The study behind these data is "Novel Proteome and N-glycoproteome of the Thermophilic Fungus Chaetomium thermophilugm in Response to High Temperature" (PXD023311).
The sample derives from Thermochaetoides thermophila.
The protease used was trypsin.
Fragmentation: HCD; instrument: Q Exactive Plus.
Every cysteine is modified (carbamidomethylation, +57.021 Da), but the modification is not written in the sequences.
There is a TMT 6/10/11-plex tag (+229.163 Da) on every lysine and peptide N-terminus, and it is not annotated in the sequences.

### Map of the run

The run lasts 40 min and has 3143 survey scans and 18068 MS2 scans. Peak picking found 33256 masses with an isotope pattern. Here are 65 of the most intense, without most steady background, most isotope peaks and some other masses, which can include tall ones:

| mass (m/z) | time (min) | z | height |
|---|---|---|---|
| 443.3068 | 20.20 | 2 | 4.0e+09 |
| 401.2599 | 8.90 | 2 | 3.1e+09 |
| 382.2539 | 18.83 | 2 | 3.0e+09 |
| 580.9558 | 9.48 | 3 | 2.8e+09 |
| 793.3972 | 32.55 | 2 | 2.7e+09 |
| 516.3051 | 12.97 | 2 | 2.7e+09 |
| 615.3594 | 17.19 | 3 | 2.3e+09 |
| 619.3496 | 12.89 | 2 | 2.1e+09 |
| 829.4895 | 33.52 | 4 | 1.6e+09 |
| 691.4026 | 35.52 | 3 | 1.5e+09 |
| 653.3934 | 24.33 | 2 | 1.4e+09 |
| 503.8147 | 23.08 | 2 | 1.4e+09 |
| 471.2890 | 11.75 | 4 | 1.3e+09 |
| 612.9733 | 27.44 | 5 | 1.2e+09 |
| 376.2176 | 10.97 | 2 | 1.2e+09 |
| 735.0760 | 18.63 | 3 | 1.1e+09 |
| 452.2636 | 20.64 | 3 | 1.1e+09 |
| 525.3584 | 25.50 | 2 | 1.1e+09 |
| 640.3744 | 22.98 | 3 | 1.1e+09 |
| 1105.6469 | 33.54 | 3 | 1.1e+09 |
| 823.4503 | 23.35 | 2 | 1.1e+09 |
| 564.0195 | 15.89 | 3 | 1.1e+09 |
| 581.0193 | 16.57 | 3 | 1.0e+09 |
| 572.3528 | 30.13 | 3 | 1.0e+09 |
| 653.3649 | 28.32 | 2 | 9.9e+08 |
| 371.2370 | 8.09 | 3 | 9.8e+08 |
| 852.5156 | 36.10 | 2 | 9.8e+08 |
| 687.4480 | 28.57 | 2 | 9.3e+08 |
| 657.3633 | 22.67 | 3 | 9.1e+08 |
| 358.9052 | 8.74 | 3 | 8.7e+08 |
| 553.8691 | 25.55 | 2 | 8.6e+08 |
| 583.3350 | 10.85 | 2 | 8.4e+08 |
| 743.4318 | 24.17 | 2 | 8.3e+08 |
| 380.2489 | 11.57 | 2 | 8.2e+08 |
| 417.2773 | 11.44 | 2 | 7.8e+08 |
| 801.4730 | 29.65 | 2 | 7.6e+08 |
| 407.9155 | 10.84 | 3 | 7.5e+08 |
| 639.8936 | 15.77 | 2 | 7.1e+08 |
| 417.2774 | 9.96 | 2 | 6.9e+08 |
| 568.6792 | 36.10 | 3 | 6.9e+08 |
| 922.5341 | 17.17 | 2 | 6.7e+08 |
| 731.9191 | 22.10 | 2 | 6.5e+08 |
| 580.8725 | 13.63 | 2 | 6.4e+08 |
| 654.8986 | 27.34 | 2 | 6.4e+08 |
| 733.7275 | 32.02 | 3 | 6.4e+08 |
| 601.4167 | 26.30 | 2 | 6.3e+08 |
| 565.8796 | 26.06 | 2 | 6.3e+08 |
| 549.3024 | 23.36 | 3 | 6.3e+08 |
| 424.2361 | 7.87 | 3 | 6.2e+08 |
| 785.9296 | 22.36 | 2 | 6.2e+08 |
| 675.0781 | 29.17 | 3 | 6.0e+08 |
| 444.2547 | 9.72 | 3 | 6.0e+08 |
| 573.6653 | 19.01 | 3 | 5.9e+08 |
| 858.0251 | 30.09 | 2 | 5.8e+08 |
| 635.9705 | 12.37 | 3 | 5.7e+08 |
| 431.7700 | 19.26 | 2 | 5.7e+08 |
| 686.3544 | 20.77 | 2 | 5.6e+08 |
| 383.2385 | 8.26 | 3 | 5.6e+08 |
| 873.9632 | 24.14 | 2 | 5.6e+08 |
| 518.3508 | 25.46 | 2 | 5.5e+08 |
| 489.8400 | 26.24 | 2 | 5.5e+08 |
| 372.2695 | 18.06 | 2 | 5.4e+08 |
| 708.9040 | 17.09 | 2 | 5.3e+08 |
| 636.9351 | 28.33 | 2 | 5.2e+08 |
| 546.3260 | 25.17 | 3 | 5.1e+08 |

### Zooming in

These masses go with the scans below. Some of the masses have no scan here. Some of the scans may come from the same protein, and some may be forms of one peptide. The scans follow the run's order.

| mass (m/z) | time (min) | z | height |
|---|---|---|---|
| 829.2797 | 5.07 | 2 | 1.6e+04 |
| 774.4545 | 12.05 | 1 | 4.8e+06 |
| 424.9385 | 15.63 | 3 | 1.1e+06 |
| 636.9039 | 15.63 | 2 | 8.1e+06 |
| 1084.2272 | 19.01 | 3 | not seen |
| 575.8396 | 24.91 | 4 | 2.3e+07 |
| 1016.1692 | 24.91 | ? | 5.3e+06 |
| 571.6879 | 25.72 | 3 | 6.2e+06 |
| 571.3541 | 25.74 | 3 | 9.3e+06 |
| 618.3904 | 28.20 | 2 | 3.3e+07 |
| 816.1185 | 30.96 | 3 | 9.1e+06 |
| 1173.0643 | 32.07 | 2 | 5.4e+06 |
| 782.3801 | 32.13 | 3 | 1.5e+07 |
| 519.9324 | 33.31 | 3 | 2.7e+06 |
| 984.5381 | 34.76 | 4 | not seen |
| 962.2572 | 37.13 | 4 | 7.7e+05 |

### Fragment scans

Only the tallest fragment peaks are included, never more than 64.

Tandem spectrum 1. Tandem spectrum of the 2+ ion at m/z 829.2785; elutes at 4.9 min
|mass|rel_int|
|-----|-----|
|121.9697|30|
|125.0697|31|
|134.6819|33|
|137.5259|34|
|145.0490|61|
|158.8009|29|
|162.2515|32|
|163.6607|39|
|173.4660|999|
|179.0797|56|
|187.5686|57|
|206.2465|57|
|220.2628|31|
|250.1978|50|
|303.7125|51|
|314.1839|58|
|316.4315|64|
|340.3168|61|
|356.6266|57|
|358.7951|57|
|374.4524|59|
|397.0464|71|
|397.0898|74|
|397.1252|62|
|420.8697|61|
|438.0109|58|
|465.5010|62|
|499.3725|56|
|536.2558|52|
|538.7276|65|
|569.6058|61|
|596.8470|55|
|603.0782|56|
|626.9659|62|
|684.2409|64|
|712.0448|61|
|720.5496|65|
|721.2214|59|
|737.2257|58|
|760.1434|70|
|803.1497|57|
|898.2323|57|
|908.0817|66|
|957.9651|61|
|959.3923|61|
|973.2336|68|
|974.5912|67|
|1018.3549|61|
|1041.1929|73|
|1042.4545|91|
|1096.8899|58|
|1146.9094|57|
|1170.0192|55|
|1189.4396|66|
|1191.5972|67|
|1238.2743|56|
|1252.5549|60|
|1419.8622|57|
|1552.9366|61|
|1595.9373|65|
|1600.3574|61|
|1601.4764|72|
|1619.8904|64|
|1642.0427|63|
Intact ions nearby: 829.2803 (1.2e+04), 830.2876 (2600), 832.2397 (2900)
First choice: unassigned

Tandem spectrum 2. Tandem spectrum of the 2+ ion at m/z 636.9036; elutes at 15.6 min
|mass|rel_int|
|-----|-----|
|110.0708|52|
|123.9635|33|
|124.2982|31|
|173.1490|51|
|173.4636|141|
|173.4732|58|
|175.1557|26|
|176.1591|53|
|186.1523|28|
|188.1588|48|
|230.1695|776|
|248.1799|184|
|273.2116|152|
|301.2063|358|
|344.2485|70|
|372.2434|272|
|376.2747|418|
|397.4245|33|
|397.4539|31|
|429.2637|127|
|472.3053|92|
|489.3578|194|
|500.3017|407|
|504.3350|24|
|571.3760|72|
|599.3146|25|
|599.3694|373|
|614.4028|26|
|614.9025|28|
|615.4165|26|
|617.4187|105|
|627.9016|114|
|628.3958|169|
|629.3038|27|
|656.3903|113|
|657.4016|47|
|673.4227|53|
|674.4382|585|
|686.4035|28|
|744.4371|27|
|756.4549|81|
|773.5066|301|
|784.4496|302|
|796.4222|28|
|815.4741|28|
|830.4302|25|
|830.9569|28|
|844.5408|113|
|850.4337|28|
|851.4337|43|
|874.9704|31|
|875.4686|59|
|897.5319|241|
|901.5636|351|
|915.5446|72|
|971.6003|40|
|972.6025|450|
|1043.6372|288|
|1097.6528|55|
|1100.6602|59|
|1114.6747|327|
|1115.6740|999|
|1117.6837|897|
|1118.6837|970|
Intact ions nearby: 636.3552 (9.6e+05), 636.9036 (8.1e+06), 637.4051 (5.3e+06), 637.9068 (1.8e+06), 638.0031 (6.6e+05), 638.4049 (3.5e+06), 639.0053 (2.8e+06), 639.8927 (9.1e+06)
First choice: AAGAVGQLK
Estimated probability: 0.99
Other candidates: none in contention
Protein: Uncharacterized protein (CTHT_0013540, G0S1G7, Chaetomium thermophilum)
Peak annotations:
ion	m/z
cleaved tag	230.1695
a1	273.2116
b1	301.2063
a2	344.2485
b2	372.2434
y1	376.2747
b3	429.2637
a4	472.3053
y2	489.3578
b4	500.3017
a5	571.3760
b5	599.3694
y3	617.4187
parent-H2O++	627.9016
parent-NH3++	628.3958
b6	656.3903
y4	674.4382
a7	756.4549
y5	773.5066
b7	784.4496
y6	844.5408
b8	897.5319
y7	901.5636
y8	972.6025

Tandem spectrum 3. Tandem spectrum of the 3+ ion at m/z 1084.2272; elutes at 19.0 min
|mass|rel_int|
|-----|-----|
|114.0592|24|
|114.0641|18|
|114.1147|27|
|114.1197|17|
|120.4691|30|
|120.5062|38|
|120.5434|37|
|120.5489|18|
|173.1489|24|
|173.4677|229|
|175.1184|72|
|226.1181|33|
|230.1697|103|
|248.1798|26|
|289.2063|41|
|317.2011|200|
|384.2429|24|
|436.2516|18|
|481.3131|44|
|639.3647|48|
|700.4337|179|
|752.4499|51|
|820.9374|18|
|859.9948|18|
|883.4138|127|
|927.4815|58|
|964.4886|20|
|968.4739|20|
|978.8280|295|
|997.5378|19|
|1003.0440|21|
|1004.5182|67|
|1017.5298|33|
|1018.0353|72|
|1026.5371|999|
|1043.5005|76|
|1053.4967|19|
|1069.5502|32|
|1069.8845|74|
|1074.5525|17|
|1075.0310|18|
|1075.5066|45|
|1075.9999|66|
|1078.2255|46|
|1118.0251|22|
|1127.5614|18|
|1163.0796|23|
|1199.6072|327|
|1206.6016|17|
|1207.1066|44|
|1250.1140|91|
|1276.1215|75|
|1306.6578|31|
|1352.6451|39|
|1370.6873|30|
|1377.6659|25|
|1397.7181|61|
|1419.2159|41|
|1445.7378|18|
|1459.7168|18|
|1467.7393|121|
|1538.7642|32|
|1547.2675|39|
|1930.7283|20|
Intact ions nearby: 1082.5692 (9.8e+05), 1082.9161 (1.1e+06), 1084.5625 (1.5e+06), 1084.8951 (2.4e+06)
First choice: SPPQISSASDPNVTSRPSEPATDTTPLLR
Estimated probability: 0.90
Other candidates: none in contention
Protein: PQ loop repeat protein (CTHT_0036560, G0S7E4, Chaetomium thermophilum)
Peak annotations:
ion	m/z
y1	175.1184
internal PQ	226.1181
cleaved tag	230.1697
a1	289.2063
b1	317.2011
internal PPQI	436.2516
y4-NH3	481.3131
b4	639.3647
y6	700.4337
b5	752.4499
y15++	820.9374
b16++	927.4815
y28+++	978.8280
b8	997.5378
y19-H2O++	1017.5298
y19-H2O++ 13C	1018.0353
y19++	1026.5371
b19-H2O++	1075.0310
parent-H2O+++	1078.2255
y21++	1127.5614
y22++	1163.0796
b10	1199.6072
y23++	1206.6016
y23++ 13C	1207.1066
y24++	1250.1140
b23++	1276.1215
y25++	1306.6578
y26++	1370.6873
y13	1397.7181
y27++	1419.2159
y28++	1467.7393

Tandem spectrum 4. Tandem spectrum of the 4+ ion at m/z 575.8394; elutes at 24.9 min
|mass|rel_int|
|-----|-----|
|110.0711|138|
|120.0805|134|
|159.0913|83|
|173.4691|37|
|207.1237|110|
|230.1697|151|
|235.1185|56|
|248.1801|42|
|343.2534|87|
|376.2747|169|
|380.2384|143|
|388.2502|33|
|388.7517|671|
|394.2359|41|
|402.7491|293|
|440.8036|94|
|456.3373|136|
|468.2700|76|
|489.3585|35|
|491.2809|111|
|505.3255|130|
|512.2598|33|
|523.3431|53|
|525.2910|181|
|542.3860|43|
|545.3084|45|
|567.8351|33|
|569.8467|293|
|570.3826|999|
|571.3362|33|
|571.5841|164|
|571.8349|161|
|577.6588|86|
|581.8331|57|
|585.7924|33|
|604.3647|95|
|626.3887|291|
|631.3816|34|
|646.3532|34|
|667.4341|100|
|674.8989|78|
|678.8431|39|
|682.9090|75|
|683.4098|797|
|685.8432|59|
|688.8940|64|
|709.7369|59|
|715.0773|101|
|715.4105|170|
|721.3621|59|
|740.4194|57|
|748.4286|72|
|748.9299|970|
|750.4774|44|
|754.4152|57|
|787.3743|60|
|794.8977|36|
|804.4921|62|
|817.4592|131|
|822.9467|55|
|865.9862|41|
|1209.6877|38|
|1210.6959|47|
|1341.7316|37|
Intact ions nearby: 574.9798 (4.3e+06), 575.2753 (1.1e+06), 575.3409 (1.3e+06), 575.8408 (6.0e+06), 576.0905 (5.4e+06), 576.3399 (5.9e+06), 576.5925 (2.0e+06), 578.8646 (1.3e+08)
First choice: LLNPHMNLEEFKK
Estimated probability: 0.98
Other candidates: none in contention
Protein: Putative cytochrome c oxidase assembly protein (CTHT_0043040, G0SAP7, Chaetomium thermophilum)
Peak annotations:
ion	m/z
H immonium	110.0711
F immonium	120.0805
internal PH-CO	207.1237
cleaved tag	230.1697
internal PH	235.1185
b1	343.2534
y1	376.2747
b5-NH3++	394.2359
b5++	402.7491
y3++	440.8036
b2	456.3373
b6++	468.2700
y4++	505.3255
b7++	525.2910
a3	542.3860
y9+++	545.3084
y5++	569.8467
b3	570.3826
parent-H2O++++	571.3362
parent-NH3++++	571.5841
parent-NH3++++ 13C	571.8349
y10+++	577.6588
b8++	581.8331
y6++	626.3887
b9++	646.3532
b4	667.4341
y7-NH3++	674.8989
y7++	683.4098
y8-NH3++	740.4194
y8++	748.9299
b5	804.4921
y9++	817.4592
y10++	865.9862

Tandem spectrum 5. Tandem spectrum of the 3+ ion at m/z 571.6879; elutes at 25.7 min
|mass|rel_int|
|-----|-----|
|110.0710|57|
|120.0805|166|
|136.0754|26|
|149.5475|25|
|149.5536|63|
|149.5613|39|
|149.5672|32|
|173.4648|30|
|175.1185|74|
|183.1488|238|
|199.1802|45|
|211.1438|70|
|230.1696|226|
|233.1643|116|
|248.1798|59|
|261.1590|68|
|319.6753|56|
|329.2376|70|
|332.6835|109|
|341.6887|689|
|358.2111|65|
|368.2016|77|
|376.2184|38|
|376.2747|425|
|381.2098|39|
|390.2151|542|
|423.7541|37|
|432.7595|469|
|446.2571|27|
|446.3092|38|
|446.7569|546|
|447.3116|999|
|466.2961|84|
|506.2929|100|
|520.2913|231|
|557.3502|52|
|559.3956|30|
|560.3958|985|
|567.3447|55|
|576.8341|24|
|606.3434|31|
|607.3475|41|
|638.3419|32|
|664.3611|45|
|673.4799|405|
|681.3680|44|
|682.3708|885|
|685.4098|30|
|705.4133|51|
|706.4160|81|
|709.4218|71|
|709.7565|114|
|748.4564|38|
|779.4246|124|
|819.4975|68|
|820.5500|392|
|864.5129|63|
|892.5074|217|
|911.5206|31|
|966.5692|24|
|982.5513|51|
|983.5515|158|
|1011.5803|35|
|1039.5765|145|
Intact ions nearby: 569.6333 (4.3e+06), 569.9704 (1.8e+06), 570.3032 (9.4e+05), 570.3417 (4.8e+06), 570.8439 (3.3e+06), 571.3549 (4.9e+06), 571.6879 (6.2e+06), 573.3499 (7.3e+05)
First choice: VHTDPIFIIAK as its M+1 isotope
Estimated probability: 0.99
Other candidates: none in contention
Protein: Sec39 domain-containing protein (CTHT_0065010, G0SG47, Chaetomium thermophilum)
Peak annotations:
ion	m/z
H immonium	110.0710
F immonium	120.0805
internal PI-CO	183.1488
internal PI	211.1438
cleaved tag	230.1696
internal IF-CO	233.1643
internal IF	261.1590
b1	329.2376
b4-H2O++	332.6835
b4++	341.6887
internal PIF	358.2111
y1	376.2747
b5-H2O++	381.2098
b5++	390.2151
b6++	446.7569
y2	447.3116
b2	466.2961
b7++	520.2913
y3	560.3958
b3	567.3447
b8++	576.8341
b4-H2O	664.3611
y4	673.4799
b4	682.3708
b5	779.4246
y5	820.5500
a6	864.5129
b6	892.5074
a7	1011.5803
b7	1039.5765

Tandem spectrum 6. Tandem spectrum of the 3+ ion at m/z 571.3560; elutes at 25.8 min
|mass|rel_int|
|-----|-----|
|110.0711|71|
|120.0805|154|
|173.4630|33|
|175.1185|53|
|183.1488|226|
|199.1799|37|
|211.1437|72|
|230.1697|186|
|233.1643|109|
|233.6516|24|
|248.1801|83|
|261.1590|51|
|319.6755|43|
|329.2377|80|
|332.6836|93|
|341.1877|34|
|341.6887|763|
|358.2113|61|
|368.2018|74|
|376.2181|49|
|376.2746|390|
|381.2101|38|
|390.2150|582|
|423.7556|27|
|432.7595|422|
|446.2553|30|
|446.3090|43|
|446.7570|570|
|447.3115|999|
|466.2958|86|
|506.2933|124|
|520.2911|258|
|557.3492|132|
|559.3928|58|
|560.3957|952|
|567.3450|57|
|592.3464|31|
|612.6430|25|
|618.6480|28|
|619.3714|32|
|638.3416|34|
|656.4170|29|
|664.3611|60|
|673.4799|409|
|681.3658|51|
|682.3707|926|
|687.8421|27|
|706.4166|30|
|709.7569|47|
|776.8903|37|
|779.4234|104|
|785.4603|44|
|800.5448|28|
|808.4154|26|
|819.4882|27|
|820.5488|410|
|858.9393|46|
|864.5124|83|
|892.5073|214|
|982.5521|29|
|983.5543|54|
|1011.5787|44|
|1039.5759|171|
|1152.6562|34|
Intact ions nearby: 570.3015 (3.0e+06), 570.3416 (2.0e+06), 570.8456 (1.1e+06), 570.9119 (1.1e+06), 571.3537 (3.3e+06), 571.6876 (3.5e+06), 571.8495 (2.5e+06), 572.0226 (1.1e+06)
First choice: VHTDPIFIIAK
Estimated probability: 0.99
Other candidates: none in contention
Protein: Sec39 domain-containing protein (CTHT_0065010, G0SG47, Chaetomium thermophilum)
Peak annotations:
ion	m/z
H immonium	110.0711
F immonium	120.0805
internal PI-CO	183.1488
internal PI	211.1437
cleaved tag	230.1697
internal IF-CO	233.1643
b2++	233.6516
internal IF	261.1590
b1	329.2377
b4-H2O++	332.6836
b4++	341.6887
internal PIF	358.2113
y1	376.2746
b5-H2O++	381.2101
b5++	390.2150
b6++	446.7570
y2	447.3115
b2	466.2958
b7++	520.2911
y3	560.3957
b3	567.3450
b4-H2O	664.3611
y4	673.4799
b4	682.3707
b5	779.4234
y5	820.5488
a6	864.5124
b6	892.5073
a7	1011.5787
b7	1039.5759
b8	1152.6562

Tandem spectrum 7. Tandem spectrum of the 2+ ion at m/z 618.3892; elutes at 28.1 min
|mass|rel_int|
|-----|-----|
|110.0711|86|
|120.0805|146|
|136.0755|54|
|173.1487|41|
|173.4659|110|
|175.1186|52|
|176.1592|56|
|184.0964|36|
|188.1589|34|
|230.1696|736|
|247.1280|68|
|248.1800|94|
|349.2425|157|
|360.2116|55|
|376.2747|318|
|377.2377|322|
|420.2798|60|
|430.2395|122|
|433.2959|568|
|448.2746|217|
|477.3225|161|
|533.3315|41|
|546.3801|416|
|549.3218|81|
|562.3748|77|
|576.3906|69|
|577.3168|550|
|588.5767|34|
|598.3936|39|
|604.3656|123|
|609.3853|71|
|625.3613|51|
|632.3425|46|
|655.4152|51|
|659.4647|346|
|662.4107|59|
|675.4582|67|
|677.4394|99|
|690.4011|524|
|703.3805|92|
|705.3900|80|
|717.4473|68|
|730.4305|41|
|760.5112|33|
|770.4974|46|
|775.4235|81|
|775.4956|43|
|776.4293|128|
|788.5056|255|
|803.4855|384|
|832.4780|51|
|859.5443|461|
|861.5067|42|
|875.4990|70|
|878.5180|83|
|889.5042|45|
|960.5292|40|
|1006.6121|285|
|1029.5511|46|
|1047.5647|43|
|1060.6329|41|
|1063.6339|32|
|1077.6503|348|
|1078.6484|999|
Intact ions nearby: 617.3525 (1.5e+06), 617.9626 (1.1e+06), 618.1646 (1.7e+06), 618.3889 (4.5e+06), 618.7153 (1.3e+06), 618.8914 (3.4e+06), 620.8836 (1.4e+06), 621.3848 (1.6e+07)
First choice: FAELIGK
Estimated probability: 0.99
Other candidates: none in contention
Protein: DUF1996 domain-containing protein (CTHT_0027450, G0S751, Chaetomium thermophilum)
Peak annotations:
ion	m/z
F immonium	120.0805
cleaved tag	230.1696
a1	349.2425
y1	376.2747
b1	377.2377
a2	420.2798
y2	433.2959
b2	448.2746
y3	546.3801
a3	549.3218
b3	577.3168
parent-H2O++	609.3853
y4	659.4647
a4	662.4107
b4	690.4011
y5-H2O	770.4974
y5	788.5056
b5	803.4855
y6	859.5443

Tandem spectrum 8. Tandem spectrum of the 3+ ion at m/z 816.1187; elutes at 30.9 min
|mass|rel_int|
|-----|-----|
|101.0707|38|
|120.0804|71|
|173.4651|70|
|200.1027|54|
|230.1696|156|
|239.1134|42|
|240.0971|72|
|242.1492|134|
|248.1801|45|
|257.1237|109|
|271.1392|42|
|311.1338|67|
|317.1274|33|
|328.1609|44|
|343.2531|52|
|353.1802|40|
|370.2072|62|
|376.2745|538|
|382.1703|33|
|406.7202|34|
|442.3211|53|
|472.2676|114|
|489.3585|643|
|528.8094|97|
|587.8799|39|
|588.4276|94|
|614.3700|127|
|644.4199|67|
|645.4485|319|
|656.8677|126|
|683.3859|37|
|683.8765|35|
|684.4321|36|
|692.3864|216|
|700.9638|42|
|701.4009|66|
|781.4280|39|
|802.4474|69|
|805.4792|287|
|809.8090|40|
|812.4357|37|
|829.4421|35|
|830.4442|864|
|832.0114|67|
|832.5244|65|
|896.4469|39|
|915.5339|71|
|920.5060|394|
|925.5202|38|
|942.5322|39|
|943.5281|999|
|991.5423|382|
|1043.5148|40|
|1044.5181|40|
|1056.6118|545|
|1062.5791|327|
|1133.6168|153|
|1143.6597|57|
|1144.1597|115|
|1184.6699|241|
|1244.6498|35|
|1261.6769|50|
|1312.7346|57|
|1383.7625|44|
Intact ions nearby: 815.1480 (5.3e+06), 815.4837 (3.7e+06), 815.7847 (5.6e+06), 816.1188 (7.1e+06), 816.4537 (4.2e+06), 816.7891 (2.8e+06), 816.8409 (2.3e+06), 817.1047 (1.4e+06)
First choice: LVGDSEILQQAAADCGVIK as its M+1 isotope
Estimated probability: 0.99
Other candidates: none in contention
Protein: Uncharacterized protein (CTHT_0013540, G0S1G7, Chaetomium thermophilum)
Peak annotations:
ion	m/z
Q immonium	101.0707
internal QA	200.1027
cleaved tag	230.1696
internal LQ	242.1492
internal QQ	257.1237
internal QAA	271.1392
internal CGV	317.1274
internal QQA	328.1609
b1	343.2531
internal LQQ	370.2072
y1	376.2745
b2	442.3211
y2	489.3585
y3	588.4276
b4	614.3700
y4	645.4485
b5-H2O	683.3859
b5	701.4009
a6	802.4474
y5	805.4792
b6-H2O	812.4357
b6	830.4442
a7	915.5339
y6	920.5060
b7-H2O	925.5202
b7	943.5281
y7	991.5423
b8	1056.6118
y8	1062.5791
y9	1133.6168
b9	1184.6699
y10-NH3	1244.6498
y10	1261.6769
b10	1312.7346
b11	1383.7625

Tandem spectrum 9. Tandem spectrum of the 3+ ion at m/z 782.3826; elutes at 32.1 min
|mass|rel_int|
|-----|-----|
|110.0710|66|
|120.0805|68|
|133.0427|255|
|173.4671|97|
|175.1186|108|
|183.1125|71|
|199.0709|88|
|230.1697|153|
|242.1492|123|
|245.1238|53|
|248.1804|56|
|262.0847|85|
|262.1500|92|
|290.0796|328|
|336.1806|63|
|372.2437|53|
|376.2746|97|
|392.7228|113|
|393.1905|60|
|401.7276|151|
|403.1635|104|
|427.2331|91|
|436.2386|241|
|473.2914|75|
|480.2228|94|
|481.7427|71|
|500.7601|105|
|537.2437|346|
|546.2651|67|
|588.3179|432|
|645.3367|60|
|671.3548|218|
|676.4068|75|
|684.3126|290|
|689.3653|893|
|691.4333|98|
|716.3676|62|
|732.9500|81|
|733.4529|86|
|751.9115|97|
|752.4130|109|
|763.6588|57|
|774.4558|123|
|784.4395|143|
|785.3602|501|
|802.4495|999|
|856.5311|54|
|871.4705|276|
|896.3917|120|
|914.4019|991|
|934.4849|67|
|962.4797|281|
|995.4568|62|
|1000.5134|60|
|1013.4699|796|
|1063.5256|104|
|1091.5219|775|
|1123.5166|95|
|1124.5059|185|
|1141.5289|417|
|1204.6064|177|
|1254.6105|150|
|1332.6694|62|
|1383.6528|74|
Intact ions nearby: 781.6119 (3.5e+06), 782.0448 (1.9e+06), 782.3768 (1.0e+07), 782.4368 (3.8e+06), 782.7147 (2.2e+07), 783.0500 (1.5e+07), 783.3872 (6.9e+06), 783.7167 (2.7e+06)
First choice: AATDTLCELQVETFGSMSR
Estimated probability: 0.99
Other candidates: none in contention
Protein: 26S proteasome regulatory subunit rpn5-like protein (CTHT_0014020, G0S1L4, Chaetomium thermophilum)
Peak annotations:
ion	m/z
F immonium	120.0805
C(cam) immonium	133.0427
y1	175.1186
cleaved tag	230.1697
internal LQ	242.1492
y2-NH3	245.1238
internal CE-CO	262.0847
y2	262.1500
internal CE	290.0796
b2	372.2437
y3	393.1905
internal LCE	403.1635
b3	473.2914
y4	480.2228
y5	537.2437
b4	588.3179
b5-H2O	671.3548
y6	684.3126
b5	689.3653
a6	774.4558
b6-H2O	784.4395
y7	785.3602
b6	802.4495
y8-H2O	896.3917
y8	914.4019
a7	934.4849
b7	962.4797
y9-H2O	995.4568
y9	1013.4699
a8	1063.5256
b8	1091.5219
y10-H2O	1123.5166
y10-NH3	1124.5059
y10	1141.5289
b9	1204.6064
y11	1254.6105
b10	1332.6694
y12	1383.6528

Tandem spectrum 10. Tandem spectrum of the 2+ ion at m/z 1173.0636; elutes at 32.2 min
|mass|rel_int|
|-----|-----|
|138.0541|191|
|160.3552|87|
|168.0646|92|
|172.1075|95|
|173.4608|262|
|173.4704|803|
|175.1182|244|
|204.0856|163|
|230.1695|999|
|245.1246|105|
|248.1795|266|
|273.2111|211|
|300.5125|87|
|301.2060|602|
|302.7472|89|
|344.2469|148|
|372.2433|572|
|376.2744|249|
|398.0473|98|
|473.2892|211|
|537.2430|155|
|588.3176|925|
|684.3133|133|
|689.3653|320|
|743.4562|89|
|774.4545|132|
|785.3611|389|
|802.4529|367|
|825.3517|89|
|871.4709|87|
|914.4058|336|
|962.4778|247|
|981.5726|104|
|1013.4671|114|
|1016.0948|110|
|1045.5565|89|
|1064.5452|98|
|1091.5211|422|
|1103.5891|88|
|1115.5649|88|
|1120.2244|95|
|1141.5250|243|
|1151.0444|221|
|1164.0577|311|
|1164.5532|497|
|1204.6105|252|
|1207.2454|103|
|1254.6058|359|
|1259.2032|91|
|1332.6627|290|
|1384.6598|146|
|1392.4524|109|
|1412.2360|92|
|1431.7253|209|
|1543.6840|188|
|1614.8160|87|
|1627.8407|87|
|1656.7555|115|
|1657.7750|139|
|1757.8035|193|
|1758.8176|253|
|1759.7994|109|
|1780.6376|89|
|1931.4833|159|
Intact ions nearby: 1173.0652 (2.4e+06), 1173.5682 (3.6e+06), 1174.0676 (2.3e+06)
Same neutral mass as scan 9, at another charge and at about the same time. Shared peaks include scan 9's y1, y5, y6, y7, y8, y9, y10 and y11.
First choice: AATDTLCELQVETFGSMSR
Estimated probability: 0.99
Other candidates: none in contention
Protein: 26S proteasome regulatory subunit rpn5-like protein (CTHT_0014020, G0S1L4, Chaetomium thermophilum)
Peak annotations:
ion	m/z
y1	175.1182
cleaved tag	230.1695
y2-NH3	245.1246
a1	273.2111
b1	301.2060
a2	344.2469
b2	372.2433
b3	473.2892
y5	537.2430
b4	588.3176
y6	684.3133
b5	689.3653
a6	774.4545
y7	785.3611
b6	802.4529
y8	914.4058
b7	962.4778
y9	1013.4671
b8	1091.5211
y10	1141.5250
parent-H2O++	1164.0577
parent-NH3++	1164.5532
b9	1204.6105
y11	1254.6058
b10	1332.6627
b11	1431.7253
y13	1543.6840
y14	1656.7555
y15	1757.8035
y15 13C	1758.8176

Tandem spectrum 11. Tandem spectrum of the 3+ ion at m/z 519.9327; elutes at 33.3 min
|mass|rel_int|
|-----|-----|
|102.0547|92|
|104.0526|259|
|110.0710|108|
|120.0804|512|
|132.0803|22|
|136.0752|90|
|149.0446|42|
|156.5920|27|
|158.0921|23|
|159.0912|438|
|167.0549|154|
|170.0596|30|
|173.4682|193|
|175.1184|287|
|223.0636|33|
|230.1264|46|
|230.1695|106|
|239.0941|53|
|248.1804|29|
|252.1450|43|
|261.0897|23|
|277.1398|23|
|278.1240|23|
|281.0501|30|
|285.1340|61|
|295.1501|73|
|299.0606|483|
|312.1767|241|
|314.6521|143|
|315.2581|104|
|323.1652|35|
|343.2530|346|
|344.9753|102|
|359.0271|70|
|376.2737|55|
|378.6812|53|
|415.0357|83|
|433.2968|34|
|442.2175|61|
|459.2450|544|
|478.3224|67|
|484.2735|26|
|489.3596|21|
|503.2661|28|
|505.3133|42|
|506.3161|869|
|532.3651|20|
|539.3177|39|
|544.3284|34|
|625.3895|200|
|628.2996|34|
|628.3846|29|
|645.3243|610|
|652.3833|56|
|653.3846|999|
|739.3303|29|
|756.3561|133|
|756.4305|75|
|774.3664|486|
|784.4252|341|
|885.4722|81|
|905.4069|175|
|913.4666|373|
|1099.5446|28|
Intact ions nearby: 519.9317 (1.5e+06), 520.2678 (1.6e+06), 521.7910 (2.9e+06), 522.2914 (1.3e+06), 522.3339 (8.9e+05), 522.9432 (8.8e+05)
First choice: IYFMEWFHR
Estimated probability: 0.99
Other candidates: none in contention
Protein: Putative cytochrome c oxidase assembly protein (CTHT_0043040, G0SAP7, Chaetomium thermophilum)
Peak annotations:
ion	m/z
E immonium	102.0547
M immonium	104.0526
H immonium	110.0710
F immonium	120.0804
Y immonium	136.0752
y2++	156.5920
y1-NH3	158.0921
W immonium	159.0912
y1	175.1184
y3++	230.1264
cleaved tag	230.1695
internal ME	261.0897
internal FH	285.1340
y2-NH3	295.1501
y2	312.1767
y4-NH3++	314.6521
a1	315.2581
y4++	323.1652
b1	343.2530
y5-H2O++	378.6812
y3-NH3	442.2175
y3	459.2450
a2	478.3224
b2	506.3161
a3	625.3895
y4-NH3	628.2996
y4	645.3243
b3	653.3846
y5-H2O	756.3561
a4	756.4305
y5	774.3664
b4	784.4252
a5	885.4722
y6	905.4069
b5	913.4666
b6	1099.5446

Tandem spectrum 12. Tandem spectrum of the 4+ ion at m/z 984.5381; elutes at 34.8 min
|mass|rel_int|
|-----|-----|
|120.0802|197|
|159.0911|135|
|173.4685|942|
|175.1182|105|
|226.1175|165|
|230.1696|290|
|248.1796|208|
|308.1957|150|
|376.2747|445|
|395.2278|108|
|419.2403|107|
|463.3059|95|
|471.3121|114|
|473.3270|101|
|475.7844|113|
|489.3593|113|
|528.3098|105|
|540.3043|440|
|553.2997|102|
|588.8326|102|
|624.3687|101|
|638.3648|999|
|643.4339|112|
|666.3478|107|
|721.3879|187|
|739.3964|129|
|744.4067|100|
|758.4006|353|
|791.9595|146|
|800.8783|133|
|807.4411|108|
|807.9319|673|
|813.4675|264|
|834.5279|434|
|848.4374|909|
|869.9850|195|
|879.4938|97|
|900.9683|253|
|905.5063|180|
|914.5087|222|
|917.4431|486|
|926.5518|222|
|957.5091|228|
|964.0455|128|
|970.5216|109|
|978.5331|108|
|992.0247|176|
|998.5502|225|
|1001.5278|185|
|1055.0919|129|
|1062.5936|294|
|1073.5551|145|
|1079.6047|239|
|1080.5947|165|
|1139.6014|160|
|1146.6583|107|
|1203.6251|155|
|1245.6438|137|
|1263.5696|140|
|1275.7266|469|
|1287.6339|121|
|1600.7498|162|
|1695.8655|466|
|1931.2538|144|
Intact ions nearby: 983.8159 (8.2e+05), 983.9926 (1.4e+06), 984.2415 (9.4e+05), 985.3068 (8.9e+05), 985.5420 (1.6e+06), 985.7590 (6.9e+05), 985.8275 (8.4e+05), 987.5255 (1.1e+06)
First choice: AATLHNLEPVPPLSSAVSLLPPLTEQIPNELMSAR
Estimated probability: 0.90
Other candidates: none in contention
Protein: Sec39 domain-containing protein (CTHT_0065010, G0SG47, Chaetomium thermophilum)
Peak annotations:
ion	m/z
y1	175.1182
cleaved tag	230.1696
internal PPL	308.1957
internal PPLS	395.2278
b6++	419.2403
b7++	475.7844
b8++	540.3043
internal PPLSSA	553.2997
b9++	588.8326
b10++	638.3648
internal PPLTEQ	666.3478
b13++	791.9595
y15++	848.4374
b15-H2O++	869.9850
b16-H2O++	905.5063
b16++	914.5087
y8	917.4431
b17++	964.0455
b18-H2O++	998.5502
b19-H2O++	1055.0919
b8	1079.6047
b10	1275.7266
y11	1287.6339
y15	1695.8655

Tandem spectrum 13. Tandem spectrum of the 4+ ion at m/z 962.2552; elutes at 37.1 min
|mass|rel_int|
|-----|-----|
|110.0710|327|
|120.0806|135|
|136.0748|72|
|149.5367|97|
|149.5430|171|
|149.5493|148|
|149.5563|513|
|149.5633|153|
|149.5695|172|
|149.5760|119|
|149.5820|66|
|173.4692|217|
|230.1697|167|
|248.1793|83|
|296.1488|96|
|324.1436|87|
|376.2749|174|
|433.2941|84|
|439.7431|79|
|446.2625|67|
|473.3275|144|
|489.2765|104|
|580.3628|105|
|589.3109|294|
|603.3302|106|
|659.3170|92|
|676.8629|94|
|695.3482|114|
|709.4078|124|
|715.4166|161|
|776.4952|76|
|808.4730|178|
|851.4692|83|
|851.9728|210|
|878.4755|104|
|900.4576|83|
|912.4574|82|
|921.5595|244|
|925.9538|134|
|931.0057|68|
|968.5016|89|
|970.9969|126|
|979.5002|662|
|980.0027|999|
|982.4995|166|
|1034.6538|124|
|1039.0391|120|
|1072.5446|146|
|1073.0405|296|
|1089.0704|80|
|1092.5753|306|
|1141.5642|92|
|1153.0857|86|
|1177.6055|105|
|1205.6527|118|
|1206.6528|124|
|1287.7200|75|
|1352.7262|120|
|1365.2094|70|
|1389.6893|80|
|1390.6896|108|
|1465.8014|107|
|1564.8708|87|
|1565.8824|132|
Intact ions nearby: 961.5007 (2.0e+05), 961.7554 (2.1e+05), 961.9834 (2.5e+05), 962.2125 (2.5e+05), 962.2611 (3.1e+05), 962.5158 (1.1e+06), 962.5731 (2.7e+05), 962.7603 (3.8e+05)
First choice: SLGLDYVDLFLVHWPLLMNPN[+0.9840]GNDDRFPK as its M+1 isotope
Estimated probability: 0.90
Other candidates: none in contention
Protein: Reductase-like protein (CTHT_0011490, G0S0W6, Chaetomium thermophilum)
Peak annotations:
ion	m/z
H immonium	110.0710
F immonium	120.0806
Y immonium	136.0748
cleaved tag	230.1697
y1	376.2749
y5++	446.2625
y2	473.3275
y8++	589.3109
y10++	695.3482
b5	715.4166
y4	776.4952
b13++	851.4692
b13++ 13C	851.9728
b6	878.4755
y15-NH3++	970.9969
y15++	979.5002
y15++ 13C	980.0027
y16++	1072.5446
y16++ 13C	1073.0405
b8	1092.5753
y8	1177.6055
b9	1205.6527
b9 13C	1206.6528
b10	1352.7262
y10	1389.6893
y10 13C	1390.6896
b11	1465.8014
b12	1564.8708
b12 13C	1565.8824

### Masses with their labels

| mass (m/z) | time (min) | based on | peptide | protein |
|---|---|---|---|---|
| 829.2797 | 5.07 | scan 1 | unknown | - |
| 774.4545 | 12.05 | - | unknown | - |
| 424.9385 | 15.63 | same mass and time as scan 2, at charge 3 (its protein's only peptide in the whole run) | AAGAVGQLK | Uncharacterized protein (G0S1G7) (rests on one peptide) |
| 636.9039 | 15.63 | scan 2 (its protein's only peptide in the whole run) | AAGAVGQLK | Uncharacterized protein (G0S1G7) (rests on one peptide) |
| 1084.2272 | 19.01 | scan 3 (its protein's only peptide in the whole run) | SPPQISSASDPNVTSRPSEPATDTTPLLR | PQ loop repeat protein (G0S7E4) (rests on one peptide) |
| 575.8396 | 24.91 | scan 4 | LLNPHMNLEEFKK | Putative cytochrome c oxidase assembly protein (G0SAP7) |
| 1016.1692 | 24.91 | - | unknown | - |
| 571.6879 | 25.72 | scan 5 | VHTDPIFIIAK as its M+1 isotope | Sec39 domain-containing protein (G0SG47) |
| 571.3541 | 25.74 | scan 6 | VHTDPIFIIAK | Sec39 domain-containing protein (G0SG47) |
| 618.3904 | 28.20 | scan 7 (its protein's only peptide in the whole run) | FAELIGK | DUF1996 domain-containing protein (G0S751) (rests on one peptide) |
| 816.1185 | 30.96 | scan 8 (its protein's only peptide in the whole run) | LVGDSEILQQAAADCGVIK as its M+1 isotope | Uncharacterized protein (G0S1G7) (rests on one peptide) |
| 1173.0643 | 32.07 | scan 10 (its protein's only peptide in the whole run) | AATDTLCELQVETFGSMSR | 26S proteasome regulatory subunit rpn5-like protein (G0S1L4) (rests on one peptide) |
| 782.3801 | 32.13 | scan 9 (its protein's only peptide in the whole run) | AATDTLCELQVETFGSMSR | 26S proteasome regulatory subunit rpn5-like protein (G0S1L4) (rests on one peptide) |
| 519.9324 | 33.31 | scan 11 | IYFMEWFHR | Putative cytochrome c oxidase assembly protein (G0SAP7) |
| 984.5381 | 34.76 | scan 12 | AATLHNLEPVPPLSSAVSLLPPLTEQIPNELMSAR | Sec39 domain-containing protein (G0SG47) |
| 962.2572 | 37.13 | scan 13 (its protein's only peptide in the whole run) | SLGLDYVDLFLVHWPLLMNPN[+0.9840]GNDDRFPK as its M+1 isotope | Reductase-like protein (G0S0W6) (rests on one peptide) |

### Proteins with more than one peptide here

- Scans 2 and 8: 2 peptides of Uncharacterized protein (CTHT_0013540, G0S1G7, Chaetomium thermophilum). These scans cover residues 457-475 and 997-1005 of its 1012 residues.
- Scans 4 and 11: 2 peptides of Putative cytochrome c oxidase assembly protein (CTHT_0043040, G0SAP7, Chaetomium thermophilum). These scans cover residues 161-182 of its 499 residues.
- Scans 5, 6 and 12: 2 peptides of Sec39 domain-containing protein (CTHT_0065010, G0SG47, Chaetomium thermophilum). These scans cover residues 253-287 and 522-532 of its 872 residues.